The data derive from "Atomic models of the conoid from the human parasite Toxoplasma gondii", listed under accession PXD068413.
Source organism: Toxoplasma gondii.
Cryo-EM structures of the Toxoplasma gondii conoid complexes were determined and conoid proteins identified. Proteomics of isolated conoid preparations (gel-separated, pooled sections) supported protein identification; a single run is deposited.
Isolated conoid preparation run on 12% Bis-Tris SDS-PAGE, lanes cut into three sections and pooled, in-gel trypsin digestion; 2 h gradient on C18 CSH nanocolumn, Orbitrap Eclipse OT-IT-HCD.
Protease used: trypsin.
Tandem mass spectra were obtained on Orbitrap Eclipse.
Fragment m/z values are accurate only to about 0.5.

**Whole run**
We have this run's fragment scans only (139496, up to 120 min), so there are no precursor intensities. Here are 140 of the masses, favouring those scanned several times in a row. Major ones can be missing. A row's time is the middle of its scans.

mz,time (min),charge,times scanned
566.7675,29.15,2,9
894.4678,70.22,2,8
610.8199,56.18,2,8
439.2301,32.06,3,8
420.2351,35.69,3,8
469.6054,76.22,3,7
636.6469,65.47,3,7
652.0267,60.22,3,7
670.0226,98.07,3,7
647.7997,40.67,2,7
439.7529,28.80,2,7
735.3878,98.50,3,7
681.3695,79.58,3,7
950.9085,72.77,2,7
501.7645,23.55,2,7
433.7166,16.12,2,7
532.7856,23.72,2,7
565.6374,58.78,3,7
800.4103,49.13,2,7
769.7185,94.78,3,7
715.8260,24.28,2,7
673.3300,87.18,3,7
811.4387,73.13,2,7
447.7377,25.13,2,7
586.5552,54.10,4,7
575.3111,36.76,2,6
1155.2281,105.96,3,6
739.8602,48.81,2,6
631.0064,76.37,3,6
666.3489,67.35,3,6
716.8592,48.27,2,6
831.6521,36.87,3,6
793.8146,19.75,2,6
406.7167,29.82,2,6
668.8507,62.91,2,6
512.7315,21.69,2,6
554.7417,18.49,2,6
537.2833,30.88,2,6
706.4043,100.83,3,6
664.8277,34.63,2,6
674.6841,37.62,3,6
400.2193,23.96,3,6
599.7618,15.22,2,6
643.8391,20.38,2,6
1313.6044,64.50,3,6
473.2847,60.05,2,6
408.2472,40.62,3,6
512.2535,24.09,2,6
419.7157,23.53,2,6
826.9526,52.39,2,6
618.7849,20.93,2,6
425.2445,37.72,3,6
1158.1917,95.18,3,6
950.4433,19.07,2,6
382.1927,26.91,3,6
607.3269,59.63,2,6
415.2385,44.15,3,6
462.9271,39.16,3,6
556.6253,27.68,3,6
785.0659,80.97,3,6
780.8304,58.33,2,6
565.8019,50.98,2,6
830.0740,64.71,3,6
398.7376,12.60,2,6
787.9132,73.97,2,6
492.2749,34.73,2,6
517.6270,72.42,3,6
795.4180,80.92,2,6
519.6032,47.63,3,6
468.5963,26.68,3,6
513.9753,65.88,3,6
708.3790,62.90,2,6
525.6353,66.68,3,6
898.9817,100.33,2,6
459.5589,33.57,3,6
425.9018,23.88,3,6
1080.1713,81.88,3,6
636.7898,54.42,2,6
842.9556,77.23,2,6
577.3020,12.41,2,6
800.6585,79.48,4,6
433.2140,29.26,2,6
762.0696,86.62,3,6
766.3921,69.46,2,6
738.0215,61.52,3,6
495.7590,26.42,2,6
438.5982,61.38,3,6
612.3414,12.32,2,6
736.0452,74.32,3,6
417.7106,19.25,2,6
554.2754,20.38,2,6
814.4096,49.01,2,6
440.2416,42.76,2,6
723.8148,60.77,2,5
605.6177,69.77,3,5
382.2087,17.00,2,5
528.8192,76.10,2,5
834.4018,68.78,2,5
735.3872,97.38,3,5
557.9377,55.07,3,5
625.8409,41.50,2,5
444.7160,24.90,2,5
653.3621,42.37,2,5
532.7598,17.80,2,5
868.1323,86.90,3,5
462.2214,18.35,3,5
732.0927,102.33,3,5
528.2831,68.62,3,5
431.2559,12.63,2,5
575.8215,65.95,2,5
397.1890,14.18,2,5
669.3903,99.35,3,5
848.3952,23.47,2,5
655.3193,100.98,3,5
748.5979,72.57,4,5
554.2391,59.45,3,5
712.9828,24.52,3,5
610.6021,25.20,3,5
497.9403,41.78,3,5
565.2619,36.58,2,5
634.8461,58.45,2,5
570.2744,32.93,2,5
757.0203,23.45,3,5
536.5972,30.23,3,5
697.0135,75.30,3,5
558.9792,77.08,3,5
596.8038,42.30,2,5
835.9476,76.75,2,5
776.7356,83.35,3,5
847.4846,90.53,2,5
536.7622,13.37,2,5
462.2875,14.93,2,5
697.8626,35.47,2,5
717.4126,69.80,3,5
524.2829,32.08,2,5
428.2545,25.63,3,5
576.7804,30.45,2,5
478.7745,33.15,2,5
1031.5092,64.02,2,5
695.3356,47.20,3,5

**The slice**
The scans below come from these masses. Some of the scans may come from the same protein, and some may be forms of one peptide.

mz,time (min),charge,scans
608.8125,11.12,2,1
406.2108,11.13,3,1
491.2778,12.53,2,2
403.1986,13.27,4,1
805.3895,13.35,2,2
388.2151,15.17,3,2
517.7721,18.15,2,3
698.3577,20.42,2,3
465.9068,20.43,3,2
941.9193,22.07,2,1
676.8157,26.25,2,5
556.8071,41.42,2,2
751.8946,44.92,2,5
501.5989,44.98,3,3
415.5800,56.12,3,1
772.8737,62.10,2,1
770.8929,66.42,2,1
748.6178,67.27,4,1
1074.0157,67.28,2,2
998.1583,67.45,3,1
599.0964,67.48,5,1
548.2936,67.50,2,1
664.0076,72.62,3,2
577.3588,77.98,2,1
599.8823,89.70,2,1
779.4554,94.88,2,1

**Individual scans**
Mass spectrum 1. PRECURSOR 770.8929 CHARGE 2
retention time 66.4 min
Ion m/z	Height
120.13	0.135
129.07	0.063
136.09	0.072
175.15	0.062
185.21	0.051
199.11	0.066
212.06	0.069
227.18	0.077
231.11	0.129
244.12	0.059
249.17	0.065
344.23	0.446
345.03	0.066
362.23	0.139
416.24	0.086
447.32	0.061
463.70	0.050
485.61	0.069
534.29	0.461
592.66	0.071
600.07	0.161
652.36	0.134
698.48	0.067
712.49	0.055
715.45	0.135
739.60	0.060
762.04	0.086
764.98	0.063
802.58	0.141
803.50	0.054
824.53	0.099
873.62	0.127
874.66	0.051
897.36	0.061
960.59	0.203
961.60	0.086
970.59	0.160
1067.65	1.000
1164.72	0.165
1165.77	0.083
Possible peptides:
- ASAFGFSASPLTTQR | good, 90%
Protein: Chorein N-terminal domain-containing protein (TGME49_248510, S8ERY5)
Assignments:
* 960.59 = y(9)
* 1164.72 = y(11)
* 802.58 = y(7)
* 715.45 = y(6)
* 120.13 = imm. F
* 873.62 = y(8)
* 762.04 = p-H2O 2+
* 961.60 = y(9) M+1
* 416.24 = b(5)-H2O
* 1165.77 = y(11) M+1
* 212.06 = b(3)-H2O
* 698.48 = y(6)-NH3
* 175.15 = y(1)
* 739.60 = b(8)
* 803.50 = y(7) M+1
* 874.66 = y(8) M+1

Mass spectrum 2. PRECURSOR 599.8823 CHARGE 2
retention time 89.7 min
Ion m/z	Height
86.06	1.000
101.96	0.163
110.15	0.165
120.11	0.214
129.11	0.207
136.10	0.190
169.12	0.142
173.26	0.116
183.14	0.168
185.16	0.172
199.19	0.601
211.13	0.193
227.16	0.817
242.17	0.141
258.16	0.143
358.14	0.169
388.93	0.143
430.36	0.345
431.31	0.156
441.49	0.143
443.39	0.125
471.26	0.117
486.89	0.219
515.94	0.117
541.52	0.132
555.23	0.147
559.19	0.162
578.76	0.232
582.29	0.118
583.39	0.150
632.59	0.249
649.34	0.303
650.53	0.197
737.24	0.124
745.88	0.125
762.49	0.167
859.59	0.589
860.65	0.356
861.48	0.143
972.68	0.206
Possible peptides:
- LILPLFLNQK | good, 85%
Protein: Chorein N-terminal domain-containing protein (TGME49_248510, S8ERY5)
Assignments:
* 227.16 = b(2)
* 199.19 = a(2)
* 859.59 = y(7)
* 860.65 = y(7) M+1
* 430.36 = y(7) 2+
* 649.34 = y(5)
* 486.89 = y(8) 2+
* 120.11 = imm. F
* 129.11 = y(1)-H2O
* 972.68 = y(8)
* 762.49 = y(6)
* 258.16 = y(2)-NH3

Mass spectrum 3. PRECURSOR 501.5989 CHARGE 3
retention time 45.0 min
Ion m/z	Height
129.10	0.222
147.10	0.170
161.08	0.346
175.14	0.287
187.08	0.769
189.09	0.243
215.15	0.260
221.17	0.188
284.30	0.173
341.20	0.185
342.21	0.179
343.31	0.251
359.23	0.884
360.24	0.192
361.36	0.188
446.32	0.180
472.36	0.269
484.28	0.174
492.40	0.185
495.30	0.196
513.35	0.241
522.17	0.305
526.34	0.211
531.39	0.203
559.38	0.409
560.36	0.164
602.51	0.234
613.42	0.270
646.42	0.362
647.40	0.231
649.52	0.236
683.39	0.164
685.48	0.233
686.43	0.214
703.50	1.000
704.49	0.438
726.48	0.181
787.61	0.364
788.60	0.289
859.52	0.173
Possible peptides:
- TSPGTSLGVGSSLPSR | firm, 99%
Protein: Uncharacterized protein (TGRH88_075150, A0A7J6K2K3)
Assignments:
* 703.50 = y(7)
* 359.23 = y(3)
* 704.49 = y(7) M+1
* 559.38 = y(5)
* 646.42 = y(6)
* 161.08 = a(2)
* 175.14 = y(1)
* 472.36 = y(4)
* 343.31 = b(4)
* 189.09 = b(2)
* 513.35 = b(6)-H2O
* 685.48 = y(7)-H2O
* 531.39 = b(6)
* 360.24 = y(3) M+1
* 859.52 = y(9)
* 560.36 = y(5) M+1
* 683.39 = b(8)-H2O

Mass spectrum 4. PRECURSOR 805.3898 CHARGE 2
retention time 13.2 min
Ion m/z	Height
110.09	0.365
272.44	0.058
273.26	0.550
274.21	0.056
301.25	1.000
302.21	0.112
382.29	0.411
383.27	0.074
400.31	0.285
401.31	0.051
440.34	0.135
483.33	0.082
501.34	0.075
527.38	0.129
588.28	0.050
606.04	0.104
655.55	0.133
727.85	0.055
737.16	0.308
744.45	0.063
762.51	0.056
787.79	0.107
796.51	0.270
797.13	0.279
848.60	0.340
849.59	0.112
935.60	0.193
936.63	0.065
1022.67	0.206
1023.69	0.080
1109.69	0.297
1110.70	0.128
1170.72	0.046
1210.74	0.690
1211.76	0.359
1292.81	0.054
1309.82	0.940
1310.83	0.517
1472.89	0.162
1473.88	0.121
Possible peptides:
- HYVTSSSPSHSPAPR | firm, 99%
Protein: Uncharacterized protein (TGRH88_075150, A0A7J6K2K3)
Assignments:
* 301.25 = b(2)
* 1309.82 = y(13)
* 1210.74 = y(12)
* 273.26 = a(2)
* 1310.83 = y(13) M+1
* 382.29 = b(3)-H2O
* 1211.76 = y(12) M+1
* 848.60 = y(8)
* 737.16 = y(14) 2+
* 1109.69 = y(11)
* 400.31 = b(3)
* 796.51 = p-H2O 2+
* 1022.67 = y(10)
* 935.60 = y(9)
* 1472.89 = y(14)
* 440.34 = y(4)
* 655.55 = y(13) 2+
* 527.38 = y(5)
* 1110.70 = y(11) M+1
* 1473.88 = y(14) M+1
* 849.59 = y(8) M+1
* 606.04 = y(12) 2+
* 483.33 = b(4)-H2O
* 1023.69 = y(10) M+1
* 501.34 = b(4)
* 936.63 = y(9) M+1
* 744.45 = b(7)-H2O
* 272.44 = y(2)
* 762.51 = b(7)
* 727.85 = y(14)-H2O 2+
* 1292.81 = y(13)-NH3
* 401.31 = b(3) M+1
* 588.28 = b(5)
* 1170.72 = b(11)

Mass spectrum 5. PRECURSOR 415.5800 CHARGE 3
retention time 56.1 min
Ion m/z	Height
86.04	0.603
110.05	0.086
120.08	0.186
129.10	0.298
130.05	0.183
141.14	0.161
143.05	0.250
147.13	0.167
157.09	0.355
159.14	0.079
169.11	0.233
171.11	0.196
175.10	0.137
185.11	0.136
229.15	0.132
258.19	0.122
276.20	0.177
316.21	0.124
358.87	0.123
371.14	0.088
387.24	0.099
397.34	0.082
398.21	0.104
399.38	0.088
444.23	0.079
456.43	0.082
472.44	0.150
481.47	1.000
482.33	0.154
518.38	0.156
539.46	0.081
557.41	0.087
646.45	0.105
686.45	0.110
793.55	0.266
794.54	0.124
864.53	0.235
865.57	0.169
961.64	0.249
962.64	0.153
Possible peptides:
- VALPAFKLEEK | firm, 99%
Protein: Uncharacterized protein (TGRH88_075150, A0A7J6K2K3)
Assignments:
* 481.47 = y(8) 2+
* 86.04 = imm. L/I
* 129.10 = y(1)-H2O
* 793.55 = y(6)
* 961.64 = y(8)
* 864.53 = y(7)
* 171.11 = b(2)
* 120.08 = imm. F
* 276.20 = y(2)
* 147.13 = y(1)
* 518.38 = y(4)
* 962.64 = y(8) M+1
* 472.44 = y(8)-H2O 2+
* 794.54 = y(6) M+1
* 258.19 = y(2)-H2O
* 646.45 = y(5)
* 387.24 = y(3)-H2O
* 397.34 = y(6) 2+

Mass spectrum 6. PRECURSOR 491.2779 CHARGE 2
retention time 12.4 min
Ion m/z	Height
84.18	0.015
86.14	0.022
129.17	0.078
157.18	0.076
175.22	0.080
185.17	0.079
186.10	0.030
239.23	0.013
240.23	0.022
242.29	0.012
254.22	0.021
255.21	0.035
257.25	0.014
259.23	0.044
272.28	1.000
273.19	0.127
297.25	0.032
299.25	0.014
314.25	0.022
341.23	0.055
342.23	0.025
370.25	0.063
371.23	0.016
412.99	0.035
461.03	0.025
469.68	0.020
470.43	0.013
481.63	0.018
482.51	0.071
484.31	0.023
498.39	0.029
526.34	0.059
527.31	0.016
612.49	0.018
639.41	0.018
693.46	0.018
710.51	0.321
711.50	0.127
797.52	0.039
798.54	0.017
Possible peptides:
- ALGQKPDPR | firm, 99%
Protein: Uncharacterized protein (TGRH88_075150, A0A7J6K2K3)
Assignments:
* 272.28 = y(2)
* 710.51 = b(7)
* 711.50 = b(7) M+1
* 175.22 = y(1)
* 185.17 = b(2)
* 482.51 = p-H2O 2+
* 797.52 = y(7)
* 255.21 = y(2)-NH3
* 498.39 = b(5)
* 484.31 = y(4)
* 86.14 = imm. L/I
* 254.22 = y(2)-H2O
* 798.54 = y(7) M+1

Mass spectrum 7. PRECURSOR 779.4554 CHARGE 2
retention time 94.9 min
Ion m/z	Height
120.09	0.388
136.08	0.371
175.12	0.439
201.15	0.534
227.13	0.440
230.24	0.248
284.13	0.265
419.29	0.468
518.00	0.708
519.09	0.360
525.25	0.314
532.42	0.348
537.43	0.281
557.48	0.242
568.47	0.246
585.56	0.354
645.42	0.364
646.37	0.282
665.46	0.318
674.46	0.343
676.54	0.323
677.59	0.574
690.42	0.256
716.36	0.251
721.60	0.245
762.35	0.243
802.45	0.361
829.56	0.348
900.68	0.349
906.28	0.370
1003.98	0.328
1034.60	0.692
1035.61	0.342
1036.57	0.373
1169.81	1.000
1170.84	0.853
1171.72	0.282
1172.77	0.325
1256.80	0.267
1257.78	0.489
Possible peptides:
- STISPATAALLLPFR | firm, 98%
Protein: Chorein N-terminal domain-containing protein (TGME49_248510, S8ERY5)
Assignments:
* 1169.81 = y(11)
* 1170.84 = y(11) M+1
* 419.29 = y(3)
* 175.12 = y(1)
* 120.09 = imm. F
* 645.42 = y(5)
* 585.56 = y(11) 2+
* 900.68 = y(8)
* 532.42 = y(4)
* 829.56 = y(7)
* 1256.80 = y(12)
* 284.13 = b(3)-H2O
* 557.48 = b(6)

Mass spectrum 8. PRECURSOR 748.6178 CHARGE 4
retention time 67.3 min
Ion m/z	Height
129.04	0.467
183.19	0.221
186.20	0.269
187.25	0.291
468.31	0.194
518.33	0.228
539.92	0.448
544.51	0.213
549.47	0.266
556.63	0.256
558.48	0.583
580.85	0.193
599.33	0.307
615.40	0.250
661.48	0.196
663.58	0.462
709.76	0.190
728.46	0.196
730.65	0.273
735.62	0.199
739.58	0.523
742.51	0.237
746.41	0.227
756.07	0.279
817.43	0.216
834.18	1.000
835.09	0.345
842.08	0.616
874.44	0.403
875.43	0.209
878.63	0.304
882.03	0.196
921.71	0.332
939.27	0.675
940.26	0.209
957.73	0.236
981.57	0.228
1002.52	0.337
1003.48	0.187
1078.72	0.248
Possible peptides:
- RTDDEEAGKIPLPTFGDAPPHSPEWTK | good, 90%
Protein: Uncharacterized protein (TGRH88_075150, A0A7J6K2K3)
Assignments:
* 834.18 = y(15) 2+
* 939.27 = y(17) 2+
* 558.48 = b(10) 2+
* 129.04 = a(1) or y(1)-H2O
* 663.58 = b(12) 2+
* 539.92 = y(9) 2+
* 874.44 = b(8)
* 1002.52 = b(9)
* 599.33 = b(5)-H2O
* 187.25 = b(3) 2+
* 556.63 = y(15) 3+
* 615.40 = b(17) 3+
* 1078.72 = y(9)
* 957.73 = b(18) 2+
* 981.57 = y(8)
* 746.41 = b(6)
* 817.43 = b(7)
* 875.43 = b(8) M+1
* 728.46 = b(6)-H2O
* 661.48 = y(12) 2+
* 1003.48 = b(9) M+1

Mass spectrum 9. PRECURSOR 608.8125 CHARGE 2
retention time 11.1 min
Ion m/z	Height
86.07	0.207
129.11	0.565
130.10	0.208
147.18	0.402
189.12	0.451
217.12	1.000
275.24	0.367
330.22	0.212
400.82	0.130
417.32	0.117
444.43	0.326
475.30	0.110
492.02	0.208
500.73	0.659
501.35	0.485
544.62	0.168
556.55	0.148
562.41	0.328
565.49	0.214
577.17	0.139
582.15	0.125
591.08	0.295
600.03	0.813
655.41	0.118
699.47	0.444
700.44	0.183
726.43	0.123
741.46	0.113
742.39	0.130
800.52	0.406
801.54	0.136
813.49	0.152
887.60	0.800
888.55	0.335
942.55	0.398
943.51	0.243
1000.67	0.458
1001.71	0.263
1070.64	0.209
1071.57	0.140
Possible peptides:
- SELSTHSAEKK | firm, 99%
Protein: Uncharacterized protein (TGRH88_075150, A0A7J6K2K3)
Assignments:
* 217.12 = b(2)
* 600.03 = p-H2O 2+
* 887.60 = y(8)
* 500.73 = y(9) 2+
* 129.11 = y(1)-H2O
* 1000.67 = y(9)
* 189.12 = a(2)
* 699.47 = y(6)
* 800.52 = y(7)
* 147.18 = y(1)
* 942.55 = b(9)
* 275.24 = y(2)
* 888.55 = y(8) M+1
* 562.41 = y(5)
* 444.43 = y(8) 2+
* 1001.71 = y(9) M+1
* 943.51 = b(9) M+1
* 565.49 = y(10) 2+
* 330.22 = b(3)
* 1070.64 = b(10)
* 492.02 = y(9)-H2O 2+
* 86.07 = imm. L/I
* 700.44 = y(6) M+1
* 813.49 = b(8)
* 556.55 = y(10)-H2O 2+
* 1071.57 = b(10) M+1
* 801.54 = y(7) M+1
* 400.82 = y(7) 2+
* 742.39 = b(7)
* 655.41 = b(6)
* 417.32 = b(4)
* 475.30 = y(4)

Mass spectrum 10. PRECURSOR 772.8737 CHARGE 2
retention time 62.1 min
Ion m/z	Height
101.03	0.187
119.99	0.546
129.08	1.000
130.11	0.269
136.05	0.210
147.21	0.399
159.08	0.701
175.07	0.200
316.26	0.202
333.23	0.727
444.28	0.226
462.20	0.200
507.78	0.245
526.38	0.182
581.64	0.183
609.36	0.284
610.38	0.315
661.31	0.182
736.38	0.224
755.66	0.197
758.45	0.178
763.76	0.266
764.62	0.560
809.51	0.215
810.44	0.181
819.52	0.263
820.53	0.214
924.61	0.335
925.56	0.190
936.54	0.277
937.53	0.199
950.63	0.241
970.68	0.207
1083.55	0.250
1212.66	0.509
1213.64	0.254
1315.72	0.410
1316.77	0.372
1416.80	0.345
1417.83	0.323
Possible peptides:
- KTGGNYDSLFEWK | firm, 99%
Protein: Uncharacterized protein (TGRH88_075150, A0A7J6K2K3)
Assignments:
* 333.23 = y(2)
* 159.08 = imm. W
* 119.99 = imm. F
* 1212.66 = b(11)
* 1315.72 = y(11)
* 147.21 = y(1)
* 1316.77 = y(11) M+1
* 1416.80 = y(12)
* 924.61 = y(7)
* 1417.83 = y(12) M+1
* 609.36 = y(4)
* 936.54 = b(9)
* 763.76 = p-H2O 2+
* 1213.64 = b(11) M+1
* 1083.55 = b(10)
* 444.28 = y(3)-H2O
* 736.38 = b(7)
* 809.51 = y(6)
* 136.05 = imm. Y
* 316.26 = a(4) or y(2)-NH3
* 462.20 = y(3)
* 937.53 = b(9) M+1
* 925.56 = y(7) M+1

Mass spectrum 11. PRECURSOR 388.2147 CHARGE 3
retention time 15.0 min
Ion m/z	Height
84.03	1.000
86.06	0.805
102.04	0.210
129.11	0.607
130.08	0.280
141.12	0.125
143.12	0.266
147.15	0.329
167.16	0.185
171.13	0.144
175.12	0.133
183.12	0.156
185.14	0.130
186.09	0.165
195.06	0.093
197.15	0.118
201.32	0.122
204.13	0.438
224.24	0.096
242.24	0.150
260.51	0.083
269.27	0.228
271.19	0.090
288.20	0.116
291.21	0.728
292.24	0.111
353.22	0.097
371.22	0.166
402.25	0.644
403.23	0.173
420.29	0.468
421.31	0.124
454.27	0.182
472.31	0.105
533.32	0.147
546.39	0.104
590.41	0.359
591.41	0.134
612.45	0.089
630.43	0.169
Possible peptides:
- KIETTGLESGK | firm, 99%
Protein: Uncharacterized protein (TGRH88_075150, A0A7J6K2K3)
Assignments:
* 86.06 = imm. L/I
* 291.21 = y(3)
* 402.25 = y(4)-H2O
* 129.11 = y(1)-H2O
* 420.29 = y(4)
* 204.13 = y(2)
* 590.41 = y(6)
* 147.15 = y(1)
* 454.27 = b(4)-H2O
* 630.43 = b(6)
* 371.22 = b(3)
* 186.09 = b(3) 2+ or y(2)-H2O
* 242.24 = b(2)
* 533.32 = y(5)
* 591.41 = y(6) M+1
* 421.31 = y(4) M+1
* 472.31 = b(4)
* 353.22 = b(3)-H2O
* 224.24 = b(2)-H2O

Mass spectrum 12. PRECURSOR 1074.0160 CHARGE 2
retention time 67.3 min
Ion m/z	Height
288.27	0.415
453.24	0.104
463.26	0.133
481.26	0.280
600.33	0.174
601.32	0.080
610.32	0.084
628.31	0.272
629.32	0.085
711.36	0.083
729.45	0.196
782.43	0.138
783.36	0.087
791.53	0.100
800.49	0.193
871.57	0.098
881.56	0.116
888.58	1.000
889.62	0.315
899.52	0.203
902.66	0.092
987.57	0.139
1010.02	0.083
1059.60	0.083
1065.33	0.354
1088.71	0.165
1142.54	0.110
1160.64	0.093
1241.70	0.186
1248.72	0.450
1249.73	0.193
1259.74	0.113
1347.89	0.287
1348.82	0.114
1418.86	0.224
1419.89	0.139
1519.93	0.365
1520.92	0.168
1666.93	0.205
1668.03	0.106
Possible peptides:
- EVDHFTAVC[Carbamidomethyl]TVPGPAYDLR | firm, 99%
Protein: Uncharacterized protein (TGRH88_075150, A0A7J6K2K3)
Assignments:
* 888.58 = y(8)
* 1248.72 = y(11)
* 288.27 = y(2)
* 1519.93 = y(14)
* 1065.33 = p-H2O 2+
* 889.62 = y(8) M+1
* 1347.89 = y(12)
* 481.26 = b(4)
* 628.31 = b(5)
* 1418.86 = y(13)
* 1666.93 = y(15)
* 899.52 = b(8)
* 729.45 = b(6)
* 1249.73 = y(11) M+1
* 800.49 = b(7)
* 1241.70 = b(11)-H2O
* 600.33 = a(5)
* 1520.92 = y(14) M+1
* 1088.71 = y(10)
* 1419.89 = y(13) M+1
* 987.57 = y(9)
* 782.43 = b(7)-H2O
* 463.26 = b(4)-H2O
* 881.56 = b(8)-H2O
* 1348.82 = y(12) M+1
* 1259.74 = b(11)
* 1142.54 = b(10)-H2O
* 1668.03 = y(15) M+1
* 453.24 = a(4)
* 791.53 = y(7)
* 871.57 = a(8) or y(8)-NH3
* 1160.64 = b(10)
* 902.66 = y(16) 2+
* 783.36 = b(7)-H2O M+1
* 629.32 = b(5) M+1
* 610.32 = b(5)-H2O
* 1059.60 = b(9)
* 711.36 = b(6)-H2O

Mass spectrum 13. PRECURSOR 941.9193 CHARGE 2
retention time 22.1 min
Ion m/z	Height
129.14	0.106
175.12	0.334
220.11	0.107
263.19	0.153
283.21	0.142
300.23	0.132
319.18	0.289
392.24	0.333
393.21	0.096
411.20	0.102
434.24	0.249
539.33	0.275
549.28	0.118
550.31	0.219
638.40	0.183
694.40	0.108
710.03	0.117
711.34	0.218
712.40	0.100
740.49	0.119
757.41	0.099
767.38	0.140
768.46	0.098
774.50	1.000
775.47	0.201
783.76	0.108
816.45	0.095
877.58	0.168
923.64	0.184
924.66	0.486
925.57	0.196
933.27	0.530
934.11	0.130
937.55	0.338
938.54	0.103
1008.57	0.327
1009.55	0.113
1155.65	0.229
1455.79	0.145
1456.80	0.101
Possible peptides:
- QGNQGNEFAYPKDDSGR | firm, 99%
Protein: Uncharacterized protein (TGRH88_075150, A0A7J6K2K3)
Assignments:
* 774.50 = y(7)
* 933.27 = p-H2O 2+
* 937.55 = y(8)
* 175.12 = y(1)
* 1008.57 = y(9)
* 319.18 = y(3)
* 434.24 = y(4)
* 1155.65 = y(10)
* 711.34 = b(7)-NH3
* 775.47 = y(7) M+1
* 1455.79 = y(13)
* 283.21 = b(3)-NH3
* 300.23 = b(3)
* 549.28 = y(5)
* 1009.55 = y(9) M+1
* 938.54 = y(8) M+1
* 411.20 = b(4)-NH3
* 1456.80 = y(13) M+1
* 712.40 = b(7)-NH3 M+1
* 757.41 = y(7)-NH3

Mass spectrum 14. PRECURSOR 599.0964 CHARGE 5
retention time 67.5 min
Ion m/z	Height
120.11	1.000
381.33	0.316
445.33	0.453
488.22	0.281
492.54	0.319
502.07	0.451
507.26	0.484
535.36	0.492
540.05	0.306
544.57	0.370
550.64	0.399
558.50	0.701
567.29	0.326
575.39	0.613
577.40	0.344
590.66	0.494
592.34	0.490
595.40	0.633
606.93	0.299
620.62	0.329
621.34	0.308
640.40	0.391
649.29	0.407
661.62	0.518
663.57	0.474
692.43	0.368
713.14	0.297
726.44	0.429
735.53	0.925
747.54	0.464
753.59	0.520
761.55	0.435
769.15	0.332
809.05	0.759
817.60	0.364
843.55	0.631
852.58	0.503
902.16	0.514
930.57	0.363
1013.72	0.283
Possible peptides:
- RTDDEEAGKIPLPTFGDAPPHSPEWTK | good, 90%
Protein: Uncharacterized protein (TGRH88_075150, A0A7J6K2K3)
Assignments:
* 120.11 = imm. F
* 558.50 = b(10) 2+
* 663.57 = b(12) 2+
* 747.54 = y(6)
* 606.93 = b(11) 2+
* 488.22 = b(4)

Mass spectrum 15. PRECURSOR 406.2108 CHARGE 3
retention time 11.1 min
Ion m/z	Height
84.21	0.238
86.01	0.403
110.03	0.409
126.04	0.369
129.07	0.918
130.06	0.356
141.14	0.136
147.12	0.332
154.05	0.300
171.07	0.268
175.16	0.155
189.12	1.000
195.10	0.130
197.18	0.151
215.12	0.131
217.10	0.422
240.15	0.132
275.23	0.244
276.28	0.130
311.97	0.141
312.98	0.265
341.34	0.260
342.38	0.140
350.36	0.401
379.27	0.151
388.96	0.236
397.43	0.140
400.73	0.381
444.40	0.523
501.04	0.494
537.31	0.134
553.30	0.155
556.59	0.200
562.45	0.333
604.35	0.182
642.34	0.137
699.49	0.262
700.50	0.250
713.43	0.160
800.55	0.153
The same neutral mass as scan 9, at another charge and at about the same time. The peaks in common include that scan's y(1), y(2), y(5), y(6), y(7), y(7) 2+, y(8) 2+ and y(9) 2+.
Possible peptides:
- SELSTHSAEKK | firm, 99%
Protein: Uncharacterized protein (TGRH88_075150, A0A7J6K2K3)
Assignments:
* 189.12 = a(2)
* 129.07 = y(1)-H2O
* 444.40 = y(8) 2+
* 501.04 = y(9) 2+
* 217.10 = b(2)
* 110.03 = imm. H
* 86.01 = imm. L/I
* 350.36 = y(6) 2+
* 400.73 = y(7) 2+
* 562.45 = y(5)
* 147.12 = y(1)
* 699.49 = y(6)
* 341.34 = y(6)-H2O 2+
* 275.23 = y(2)
* 800.55 = y(7)

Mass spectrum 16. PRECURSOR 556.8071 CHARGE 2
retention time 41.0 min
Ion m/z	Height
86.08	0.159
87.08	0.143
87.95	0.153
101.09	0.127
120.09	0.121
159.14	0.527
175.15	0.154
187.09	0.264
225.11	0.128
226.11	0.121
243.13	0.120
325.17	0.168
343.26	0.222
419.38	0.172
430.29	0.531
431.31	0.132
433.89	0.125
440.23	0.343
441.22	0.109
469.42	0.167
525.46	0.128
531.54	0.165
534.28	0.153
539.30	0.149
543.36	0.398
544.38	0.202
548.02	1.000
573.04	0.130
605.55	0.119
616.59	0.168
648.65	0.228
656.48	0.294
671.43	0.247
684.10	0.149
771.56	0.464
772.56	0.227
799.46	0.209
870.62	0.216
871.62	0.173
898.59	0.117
Possible peptides:
- QNVDLLSPAR | firm, 99%
Protein: Uncharacterized protein (TGRH88_075150, A0A7J6K2K3)
Assignments:
* 548.02 = p-H2O 2+
* 430.29 = y(4)
* 771.56 = y(7)
* 543.36 = y(5)
* 440.23 = b(4)-NH3
* 656.48 = y(6)
* 772.56 = y(7) M+1
* 343.26 = y(3)
* 870.62 = y(8)
* 325.17 = b(3)-NH3
* 86.08 = imm. L/I
* 175.15 = y(1)
* 431.31 = y(4) M+1
* 225.11 = b(2)-H2O
* 101.09 = a(1)
* 243.13 = b(2)
* 441.22 = b(4)-NH3 M+1

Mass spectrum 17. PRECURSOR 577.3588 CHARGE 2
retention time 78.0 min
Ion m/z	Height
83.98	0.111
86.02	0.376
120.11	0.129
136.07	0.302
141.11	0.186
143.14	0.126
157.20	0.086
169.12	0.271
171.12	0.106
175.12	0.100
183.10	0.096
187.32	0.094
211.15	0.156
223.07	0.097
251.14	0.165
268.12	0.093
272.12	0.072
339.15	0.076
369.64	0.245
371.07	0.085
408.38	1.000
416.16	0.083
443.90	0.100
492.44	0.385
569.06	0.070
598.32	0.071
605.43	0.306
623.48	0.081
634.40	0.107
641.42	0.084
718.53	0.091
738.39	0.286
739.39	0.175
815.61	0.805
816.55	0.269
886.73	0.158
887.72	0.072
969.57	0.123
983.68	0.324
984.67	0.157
Possible peptides:
- VAPAPLLVFAR | firm, 99%
Protein: Chorein N-terminal domain-containing protein (TGME49_248510, S8ERY5)
Assignments:
* 408.38 = y(7) 2+
* 815.61 = y(7)
* 492.44 = y(4)
* 86.02 = imm. L/I
* 983.68 = y(9)
* 605.43 = y(5)
* 816.55 = y(7) M+1
* 886.73 = y(8)
* 984.67 = y(9) M+1
* 120.11 = imm. F
* 143.14 = a(2)
* 171.12 = b(2)
* 175.12 = y(1)
* 443.90 = y(8) 2+
* 268.12 = b(3)
* 718.53 = y(6)
* 157.20 = y(1)-H2O
* 339.15 = b(4)
* 887.72 = y(8) M+1

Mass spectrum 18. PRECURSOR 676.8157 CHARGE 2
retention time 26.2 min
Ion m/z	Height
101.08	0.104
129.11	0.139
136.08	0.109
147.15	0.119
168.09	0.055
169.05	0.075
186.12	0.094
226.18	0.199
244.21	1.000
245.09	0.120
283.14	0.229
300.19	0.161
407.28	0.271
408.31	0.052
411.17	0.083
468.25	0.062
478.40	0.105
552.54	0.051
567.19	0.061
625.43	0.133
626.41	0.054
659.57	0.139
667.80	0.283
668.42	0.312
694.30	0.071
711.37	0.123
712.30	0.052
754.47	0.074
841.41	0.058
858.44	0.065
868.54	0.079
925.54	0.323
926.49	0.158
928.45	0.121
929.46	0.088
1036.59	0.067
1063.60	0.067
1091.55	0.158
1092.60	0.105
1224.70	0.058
Compared with scan 13, the neutral mass is about 530.21 Da lighter. The peaks in common include that scan's b(3). Shifted by that mass: scan 13's y(7) to 244.21 (y(2) here), y(8) to 407.28 (y(3) here), y(9) to 478.40 (y(4) here), y(10) to 625.43 (y(5) here), y(13) to 925.54 (y(8) here).
Possible peptides:
- QGNQGNEFAYPK | firm, 99%
Protein: Uncharacterized protein (TGRH88_075150, A0A7J6K2K3)
Assignments:
* 244.21 = y(2)
* 925.54 = y(8)
* 667.80 = p-H2O 2+
* 407.28 = y(3)
* 283.14 = b(3)-NH3
* 226.18 = y(2)-H2O
* 300.19 = b(3)
* 1091.55 = b(10)-H2O
* 926.49 = y(8) M+1
* 129.11 = y(1)-H2O
* 625.43 = y(5)
* 711.37 = b(7)-NH3
* 928.45 = b(9)-H2O
* 147.15 = y(1)
* 136.08 = imm. Y
* 478.40 = y(4)
* 1092.60 = b(10)-H2O M+1
* 101.08 = a(1)
* 186.12 = b(2)
* 411.17 = b(4)-NH3
* 868.54 = y(7)
* 169.05 = b(2)-NH3
* 754.47 = y(6)
* 1036.59 = y(9)-NH3
* 858.44 = b(8)-NH3
* 468.25 = b(5)-NH3
* 1224.70 = y(11)
* 168.09 = b(2)-H2O
* 626.41 = y(5) M+1
* 712.30 = b(7)-NH3 M+1
* 408.31 = y(3) M+1

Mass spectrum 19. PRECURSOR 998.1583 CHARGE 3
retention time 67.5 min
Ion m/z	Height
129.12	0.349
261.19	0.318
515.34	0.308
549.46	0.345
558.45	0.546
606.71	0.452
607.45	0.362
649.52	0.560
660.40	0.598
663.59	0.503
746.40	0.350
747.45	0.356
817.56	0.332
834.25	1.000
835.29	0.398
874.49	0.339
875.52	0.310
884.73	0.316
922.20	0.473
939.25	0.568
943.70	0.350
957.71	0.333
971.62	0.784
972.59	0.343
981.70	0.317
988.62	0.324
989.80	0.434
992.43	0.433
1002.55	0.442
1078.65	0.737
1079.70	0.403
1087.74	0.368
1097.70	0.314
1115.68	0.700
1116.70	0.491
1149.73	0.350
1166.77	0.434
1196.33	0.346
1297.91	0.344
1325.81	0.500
Possible peptides:
- RTDDEEAGKIPLPTFGDAPPHSPEWTK isolated at M+1 | firm, 99%
Protein: Uncharacterized protein (TGRH88_075150, A0A7J6K2K3)
Assignments:
* 834.25 = y(15) 2+
* 1078.65 = y(9)
* 1115.68 = b(10)
* 660.40 = y(5)
* 939.25 = y(17) 2+
* 558.45 = b(10) 2+
* 663.59 = b(12) 2+
* 1325.81 = b(12)
* 1116.70 = b(10) M+1
* 922.20 = b(17) 2+
* 1002.55 = b(9)
* 1166.77 = b(22) 2+
* 1079.70 = y(9) M+1
* 747.45 = y(6)
* 746.40 = b(6)
* 1149.73 = y(10)
* 129.12 = a(1) or y(1)-H2O
* 874.49 = b(8)
* 957.71 = b(18) 2+
* 817.56 = b(7)
* 981.70 = y(8)

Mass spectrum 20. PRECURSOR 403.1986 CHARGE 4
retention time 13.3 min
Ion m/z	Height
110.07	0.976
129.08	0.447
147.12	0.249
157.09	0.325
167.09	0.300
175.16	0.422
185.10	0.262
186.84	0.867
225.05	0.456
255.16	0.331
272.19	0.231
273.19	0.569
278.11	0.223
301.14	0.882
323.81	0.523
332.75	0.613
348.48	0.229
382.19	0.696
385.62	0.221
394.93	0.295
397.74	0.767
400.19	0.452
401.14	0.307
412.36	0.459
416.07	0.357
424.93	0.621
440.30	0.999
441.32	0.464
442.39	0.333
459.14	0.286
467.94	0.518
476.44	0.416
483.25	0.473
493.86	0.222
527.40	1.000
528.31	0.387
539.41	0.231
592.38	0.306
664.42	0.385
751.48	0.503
Same neutral mass as scan 4, at another charge and at about the same time. Recurring here: that scan's b(2), b(3), y(2), y(4) and y(5).
Possible peptides:
- HYVTSSSPSHSPAPR | firm, 99%
Protein: Uncharacterized protein (TGRH88_075150, A0A7J6K2K3)
Assignments:
* 527.40 = y(5)
* 440.30 = y(4)
* 110.07 = imm. H
* 301.14 = b(2)
* 424.93 = y(8) 2+
* 273.19 = a(2)
* 751.48 = y(7)
* 483.25 = b(4)-H2O
* 400.19 = b(3)
* 175.16 = y(1)
* 528.31 = y(5) M+1
* 664.42 = y(6)
* 272.19 = y(2)

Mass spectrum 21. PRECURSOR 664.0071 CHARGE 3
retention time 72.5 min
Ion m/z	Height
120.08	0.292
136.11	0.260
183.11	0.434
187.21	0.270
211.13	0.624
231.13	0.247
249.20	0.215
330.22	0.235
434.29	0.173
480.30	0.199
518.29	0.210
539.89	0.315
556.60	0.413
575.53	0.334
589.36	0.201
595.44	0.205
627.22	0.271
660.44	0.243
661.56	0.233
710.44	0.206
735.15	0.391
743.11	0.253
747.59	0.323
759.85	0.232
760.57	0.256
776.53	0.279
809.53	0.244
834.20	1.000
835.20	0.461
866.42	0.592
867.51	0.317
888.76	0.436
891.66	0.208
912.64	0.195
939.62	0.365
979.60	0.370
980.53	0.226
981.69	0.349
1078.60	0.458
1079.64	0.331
Relative to scan 8, the neutral mass is about 1001.44 Da lighter. The peaks in common include that scan's y(8), y(9), y(9) 2+, y(15) 2+ and y(15) 3+.
Possible peptides:
- IPLPTFGDAPPHSPEWTK | firm, 99%
Protein: Uncharacterized protein (TGRH88_075150, A0A7J6K2K3)
Assignments:
* 834.20 = y(15) 2+
* 211.13 = b(2)
* 1078.60 = y(9)
* 183.11 = a(2)
* 556.60 = y(15) 3+
* 735.15 = y(13) 2+
* 981.69 = y(8)
* 575.53 = y(10) 2+
* 1079.64 = y(9) M+1
* 747.59 = y(6)
* 539.89 = y(9) 2+
* 120.08 = imm. F
* 776.53 = y(14)-H2O 2+
* 231.13 = y(2)-NH3
* 660.44 = y(5)
* 912.64 = b(9)
* 434.29 = y(3)

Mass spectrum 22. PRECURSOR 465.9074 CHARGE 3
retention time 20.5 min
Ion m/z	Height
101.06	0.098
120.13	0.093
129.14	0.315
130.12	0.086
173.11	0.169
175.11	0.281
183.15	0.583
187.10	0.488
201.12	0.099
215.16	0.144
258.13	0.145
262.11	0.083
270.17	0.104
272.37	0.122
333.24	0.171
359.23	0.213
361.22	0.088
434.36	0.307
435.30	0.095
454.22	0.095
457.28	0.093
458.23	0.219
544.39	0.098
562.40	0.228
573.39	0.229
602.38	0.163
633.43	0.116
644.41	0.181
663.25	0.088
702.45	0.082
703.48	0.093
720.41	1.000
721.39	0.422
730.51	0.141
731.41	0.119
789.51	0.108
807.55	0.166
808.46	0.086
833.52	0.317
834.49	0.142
Possible peptides:
- TLSSTVSSAQTASR | firm, 99%
Protein: Uncharacterized protein (TGRH88_075150, A0A7J6K2K3)
Assignments:
* 720.41 = y(7)
* 187.10 = a(2)
* 721.39 = y(7) M+1
* 434.36 = y(4)
* 175.11 = y(1)
* 562.40 = y(5)
* 333.24 = y(3)
* 807.55 = y(8)
* 602.38 = b(13)-H2O 2+
* 215.16 = b(2)
* 633.43 = y(6)
* 544.39 = y(5)-H2O
* 435.30 = y(4) M+1
* 808.46 = y(8) M+1
* 262.11 = y(2)
* 702.45 = y(7)-H2O

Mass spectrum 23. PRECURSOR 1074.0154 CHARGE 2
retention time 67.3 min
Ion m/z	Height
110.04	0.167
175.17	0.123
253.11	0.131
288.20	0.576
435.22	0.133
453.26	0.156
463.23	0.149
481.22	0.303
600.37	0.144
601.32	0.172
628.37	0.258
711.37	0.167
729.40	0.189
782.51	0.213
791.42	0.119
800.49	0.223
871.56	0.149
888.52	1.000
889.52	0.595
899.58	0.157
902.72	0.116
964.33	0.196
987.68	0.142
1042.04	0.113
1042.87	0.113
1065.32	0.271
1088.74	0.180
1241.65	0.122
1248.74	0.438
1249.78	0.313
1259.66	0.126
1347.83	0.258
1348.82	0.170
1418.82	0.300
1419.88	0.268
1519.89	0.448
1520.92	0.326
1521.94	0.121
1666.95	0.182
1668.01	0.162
Same precursor as scan 12 and at about the same time. The peaks in common include that scan's y(9), y(10), y(11), y(12), y(13), y(14), y(15) and y(16) 2+.
Possible peptides:
- EVDHFTAVC[Carbamidomethyl]TVPGPAYDLR | firm, 99%
Protein: Uncharacterized protein (TGRH88_075150, A0A7J6K2K3)
Assignments:
* 888.52 = y(8)
* 889.52 = y(8) M+1
* 288.20 = y(2)
* 1519.89 = y(14)
* 1248.74 = y(11)
* 1520.92 = y(14) M+1
* 1249.78 = y(11) M+1
* 481.22 = b(4)
* 1418.82 = y(13)
* 1065.32 = p-H2O 2+
* 1419.88 = y(13) M+1
* 1347.83 = y(12)
* 628.37 = b(5)
* 800.49 = b(7)
* 782.51 = b(7)-H2O
* 729.40 = b(6)
* 1666.95 = y(15)
* 1088.74 = y(10)
* 1348.82 = y(12) M+1
* 110.04 = imm. H
* 711.37 = b(6)-H2O
* 1668.01 = y(15) M+1
* 899.58 = b(8)
* 453.26 = a(4)
* 463.23 = b(4)-H2O
* 871.56 = a(8) or y(8)-NH3
* 600.37 = a(5)
* 987.68 = y(9)
* 1259.66 = b(11)
* 175.17 = y(1)
* 1241.65 = b(11)-H2O
* 791.42 = y(7)
* 902.72 = y(16) 2+

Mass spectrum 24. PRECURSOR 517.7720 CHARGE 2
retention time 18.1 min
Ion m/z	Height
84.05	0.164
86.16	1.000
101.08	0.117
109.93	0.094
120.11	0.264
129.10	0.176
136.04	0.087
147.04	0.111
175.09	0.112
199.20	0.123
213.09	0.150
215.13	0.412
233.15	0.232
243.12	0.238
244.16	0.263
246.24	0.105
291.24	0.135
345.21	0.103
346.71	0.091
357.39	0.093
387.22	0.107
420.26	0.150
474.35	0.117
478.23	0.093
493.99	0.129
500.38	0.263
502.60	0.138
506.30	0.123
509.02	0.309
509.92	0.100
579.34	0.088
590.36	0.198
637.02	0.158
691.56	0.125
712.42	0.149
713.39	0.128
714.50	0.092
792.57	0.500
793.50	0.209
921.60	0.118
Relative to scan 11, the neutral mass is about 128.09 Da lighter. The peaks in common include scan 11's y(1), y(3), y(4) and y(6). Shifted by that mass: scan 11's b(3) to 243.12 (b(2) here).
Possible peptides:
- IETTGLESGK | firm, 99%
Protein: Uncharacterized protein (TGRH88_075150, A0A7J6K2K3)
Assignments:
* 792.57 = y(8)
* 215.13 = a(2)
* 509.02 = p-H2O 2+
* 243.12 = b(2)
* 793.50 = y(8) M+1
* 590.36 = y(6)
* 129.10 = y(1)-H2O
* 420.26 = y(4)
* 291.24 = y(3)
* 691.56 = y(7)
* 921.60 = y(9)
* 147.04 = y(1)

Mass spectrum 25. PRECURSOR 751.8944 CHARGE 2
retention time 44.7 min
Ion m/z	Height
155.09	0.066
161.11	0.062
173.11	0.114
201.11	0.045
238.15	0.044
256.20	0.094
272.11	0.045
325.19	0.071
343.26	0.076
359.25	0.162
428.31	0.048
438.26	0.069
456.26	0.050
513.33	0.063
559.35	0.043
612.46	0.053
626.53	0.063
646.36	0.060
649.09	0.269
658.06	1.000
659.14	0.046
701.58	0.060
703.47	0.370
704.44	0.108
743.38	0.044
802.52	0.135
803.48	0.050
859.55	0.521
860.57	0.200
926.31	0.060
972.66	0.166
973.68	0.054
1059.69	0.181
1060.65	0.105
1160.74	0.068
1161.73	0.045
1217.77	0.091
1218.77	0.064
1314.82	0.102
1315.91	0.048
The same neutral mass as scan 3, in a different charge state and at about the same time. Recurring here: scan 3's b(4), y(3), y(5), y(6), y(7) and y(9).
Possible peptides:
- TSPGTSLGVGSSLPSR | firm, 99%
Protein: Uncharacterized protein (TGRH88_075150, A0A7J6K2K3)
Assignments:
* 658.06 = y(14) 2+
* 859.55 = y(9)
* 703.47 = y(7)
* 649.09 = y(14)-H2O 2+
* 860.57 = y(9) M+1
* 1059.69 = y(11)
* 972.66 = y(10)
* 359.25 = y(3)
* 802.52 = y(8)
* 704.44 = y(7) M+1
* 1060.65 = y(11) M+1
* 1314.82 = y(14)
* 1217.77 = y(13)
* 343.26 = b(4)
* 325.19 = b(4)-H2O
* 1160.74 = y(12)
* 1218.77 = y(13) M+1
* 513.33 = b(6)-H2O
* 626.53 = b(7)-H2O
* 161.11 = a(2)
* 646.36 = y(6)
* 973.68 = y(10) M+1
* 803.48 = y(8) M+1
* 1315.91 = y(14) M+1
* 1161.73 = y(12) M+1
* 559.35 = y(5)

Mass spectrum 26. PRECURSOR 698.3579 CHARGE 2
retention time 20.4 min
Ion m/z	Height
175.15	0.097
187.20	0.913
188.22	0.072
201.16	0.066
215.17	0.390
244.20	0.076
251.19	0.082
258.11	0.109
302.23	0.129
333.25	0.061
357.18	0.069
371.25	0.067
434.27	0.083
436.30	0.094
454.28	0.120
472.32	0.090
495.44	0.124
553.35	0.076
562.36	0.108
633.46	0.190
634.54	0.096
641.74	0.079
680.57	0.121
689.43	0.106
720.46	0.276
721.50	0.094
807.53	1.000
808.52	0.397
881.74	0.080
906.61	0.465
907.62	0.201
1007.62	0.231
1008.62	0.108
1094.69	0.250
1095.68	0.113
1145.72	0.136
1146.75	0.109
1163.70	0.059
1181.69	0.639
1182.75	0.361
The same neutral mass as scan 22, at another charge and at about the same time. The peaks in common include that scan's b(2), y(1), y(3), y(4), y(5), y(6), y(7) and y(8).
Possible peptides:
- TLSSTVSSAQTASR | firm, 99%
Protein: Uncharacterized protein (TGRH88_075150, A0A7J6K2K3)
Assignments:
* 807.53 = y(8)
* 187.20 = a(2)
* 1181.69 = y(12)
* 906.61 = y(9)
* 808.52 = y(8) M+1
* 215.17 = b(2)
* 1182.75 = y(12) M+1
* 720.46 = y(7)
* 1094.69 = y(11)
* 1007.62 = y(10)
* 907.62 = y(9) M+1
* 633.46 = y(6)
* 302.23 = b(3)
* 495.44 = y(10)-H2O 2+
* 1095.68 = y(11) M+1
* 562.36 = y(5)
* 1008.62 = y(10) M+1
* 689.43 = p-H2O 2+
* 175.15 = y(1)
* 634.54 = y(6) M+1
* 721.50 = y(7) M+1
* 472.32 = b(5)-H2O
* 434.27 = y(4)
* 244.20 = y(2)-H2O
* 371.25 = b(4)-H2O
* 333.25 = y(3)
* 1163.70 = y(12)-H2O

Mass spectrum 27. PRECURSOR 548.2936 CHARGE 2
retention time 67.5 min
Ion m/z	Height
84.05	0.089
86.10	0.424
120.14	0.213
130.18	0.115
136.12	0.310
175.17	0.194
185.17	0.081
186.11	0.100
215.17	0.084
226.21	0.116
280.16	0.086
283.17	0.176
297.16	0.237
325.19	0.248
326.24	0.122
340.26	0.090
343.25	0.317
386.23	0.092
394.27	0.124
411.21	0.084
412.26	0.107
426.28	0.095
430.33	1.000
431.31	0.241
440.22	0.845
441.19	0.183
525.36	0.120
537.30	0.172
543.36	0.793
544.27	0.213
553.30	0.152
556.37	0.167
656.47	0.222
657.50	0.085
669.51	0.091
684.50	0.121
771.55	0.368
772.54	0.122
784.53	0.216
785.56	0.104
Relative to scan 16, the neutral mass is about 17.03 Da lighter. Shared peaks include that scan's y(1), y(3), y(4), y(5), y(6) and y(7). Shifted by that mass: scan 16's b(2) to 226.21.
Possible peptides:
- [Gln->pyro-Glu]-QNVDLLSPAR | firm, 99%
Protein: Uncharacterized protein (TGRH88_075150, A0A7J6K2K3)
Assignments:
* 430.33 = y(4)
* 440.22 = b(4)
* 543.36 = y(5)
* 86.10 = imm. L/I
* 771.55 = y(7)
* 343.25 = y(3)
* 325.19 = b(3)
* 431.31 = y(4) M+1
* 297.16 = a(3)
* 656.47 = y(6)
* 544.27 = y(5) M+1
* 175.17 = y(1)
* 441.19 = b(4) M+1
* 553.30 = b(5)
* 772.54 = y(7) M+1
* 525.36 = y(5)-H2O
* 226.21 = b(2)
* 412.26 = a(4) or y(4)-H2O
* 386.23 = y(7) 2+
* 84.05 = a(1)
* 657.50 = y(6) M+1

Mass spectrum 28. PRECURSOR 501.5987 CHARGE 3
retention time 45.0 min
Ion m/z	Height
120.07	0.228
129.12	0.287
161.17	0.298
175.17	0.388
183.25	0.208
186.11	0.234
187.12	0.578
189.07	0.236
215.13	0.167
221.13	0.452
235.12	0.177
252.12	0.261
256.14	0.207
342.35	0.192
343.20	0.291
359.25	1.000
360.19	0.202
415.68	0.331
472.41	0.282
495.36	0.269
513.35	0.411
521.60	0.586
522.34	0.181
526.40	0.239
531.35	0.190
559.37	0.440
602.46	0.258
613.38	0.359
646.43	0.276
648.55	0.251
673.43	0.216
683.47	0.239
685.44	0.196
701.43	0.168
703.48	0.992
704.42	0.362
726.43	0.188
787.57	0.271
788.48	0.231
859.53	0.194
The same neutral mass as scan 25, at another charge and at about the same time. Shared peaks include scan 25's b(4), y(3), y(5), y(6), y(7) and y(9).
Possible peptides:
- TSPGTSLGVGSSLPSR | firm, 99%
Protein: Uncharacterized protein (TGRH88_075150, A0A7J6K2K3)
Assignments:
* 359.25 = y(3)
* 703.48 = y(7)
* 559.37 = y(5)
* 513.35 = b(6)-H2O
* 175.17 = y(1)
* 704.42 = y(7) M+1
* 161.17 = a(2)
* 343.20 = b(4)
* 472.41 = y(4)
* 646.43 = y(6)
* 189.07 = b(2)
* 360.19 = y(3) M+1
* 685.44 = y(7)-H2O
* 859.53 = y(9)
* 531.35 = b(6)
* 701.43 = b(8) or y(15) 2+

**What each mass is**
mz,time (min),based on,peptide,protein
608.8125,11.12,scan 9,SELSTHSAEKK,Uncharacterized protein (A0A7J6K2K3)
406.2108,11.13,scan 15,SELSTHSAEKK,Uncharacterized protein (A0A7J6K2K3)
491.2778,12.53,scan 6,ALGQKPDPR,Uncharacterized protein (A0A7J6K2K3)
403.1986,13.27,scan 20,HYVTSSSPSHSPAPR,Uncharacterized protein (A0A7J6K2K3)
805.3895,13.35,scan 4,HYVTSSSPSHSPAPR,Uncharacterized protein (A0A7J6K2K3)
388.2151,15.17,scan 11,KIETTGLESGK,Uncharacterized protein (A0A7J6K2K3)
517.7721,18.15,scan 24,IETTGLESGK,Uncharacterized protein (A0A7J6K2K3)
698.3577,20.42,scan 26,TLSSTVSSAQTASR,Uncharacterized protein (A0A7J6K2K3)
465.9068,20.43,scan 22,TLSSTVSSAQTASR,Uncharacterized protein (A0A7J6K2K3)
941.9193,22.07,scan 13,QGNQGNEFAYPKDDSGR,Uncharacterized protein (A0A7J6K2K3)
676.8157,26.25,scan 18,QGNQGNEFAYPK,Uncharacterized protein (A0A7J6K2K3)
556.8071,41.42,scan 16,QNVDLLSPAR,Uncharacterized protein (A0A7J6K2K3)
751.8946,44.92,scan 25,TSPGTSLGVGSSLPSR,Uncharacterized protein (A0A7J6K2K3)
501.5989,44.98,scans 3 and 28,TSPGTSLGVGSSLPSR,Uncharacterized protein (A0A7J6K2K3)
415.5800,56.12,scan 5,VALPAFKLEEK,Uncharacterized protein (A0A7J6K2K3)
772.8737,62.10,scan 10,KTGGNYDSLFEWK,Uncharacterized protein (A0A7J6K2K3)
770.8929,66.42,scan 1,ASAFGFSASPLTTQR,Chorein N-terminal domain-containing protein (S8ERY5)
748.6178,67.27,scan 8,RTDDEEAGKIPLPTFGDAPPHSPEWTK,Uncharacterized protein (A0A7J6K2K3)
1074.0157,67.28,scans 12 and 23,EVDHFTAVC[Carbamidomethyl]TVPGPAYDLR,Uncharacterized protein (A0A7J6K2K3)
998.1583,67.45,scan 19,RTDDEEAGKIPLPTFGDAPPHSPEWTK isolated at M+1,Uncharacterized protein (A0A7J6K2K3)
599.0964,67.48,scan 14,RTDDEEAGKIPLPTFGDAPPHSPEWTK,Uncharacterized protein (A0A7J6K2K3)
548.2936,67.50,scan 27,[Gln->pyro-Glu]-QNVDLLSPAR,Uncharacterized protein (A0A7J6K2K3)
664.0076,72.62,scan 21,IPLPTFGDAPPHSPEWTK,Uncharacterized protein (A0A7J6K2K3)
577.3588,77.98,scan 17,VAPAPLLVFAR,Chorein N-terminal domain-containing protein (S8ERY5)
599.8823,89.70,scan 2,LILPLFLNQK,Chorein N-terminal domain-containing protein (S8ERY5)
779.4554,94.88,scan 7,STISPATAALLLPFR,Chorein N-terminal domain-containing protein (S8ERY5)

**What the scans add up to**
- Scans 1, 2, 7 and 17: 4 peptides of Chorein N-terminal domain-containing protein (TGME49_248510, S8ERY5). These scans cover residues 1159-1173, 3383-3393, 5715-5729 and 9032-9041 of its 11933 residues.
- Scans 3, 4, 5, 6, 8, 9, 10, 11, 12, 13, 14, 15, 16, 18, 19, 20, 21, 22, 23, 24, 25, 26, 27 and 28: 15 peptides of Uncharacterized protein (TGRH88_075150, A0A7J6K2K3). These scans cover residues 87-116, 165-184, 208-222, 253-281, 378-415, 418-430 and 438-465 of its 476 residues.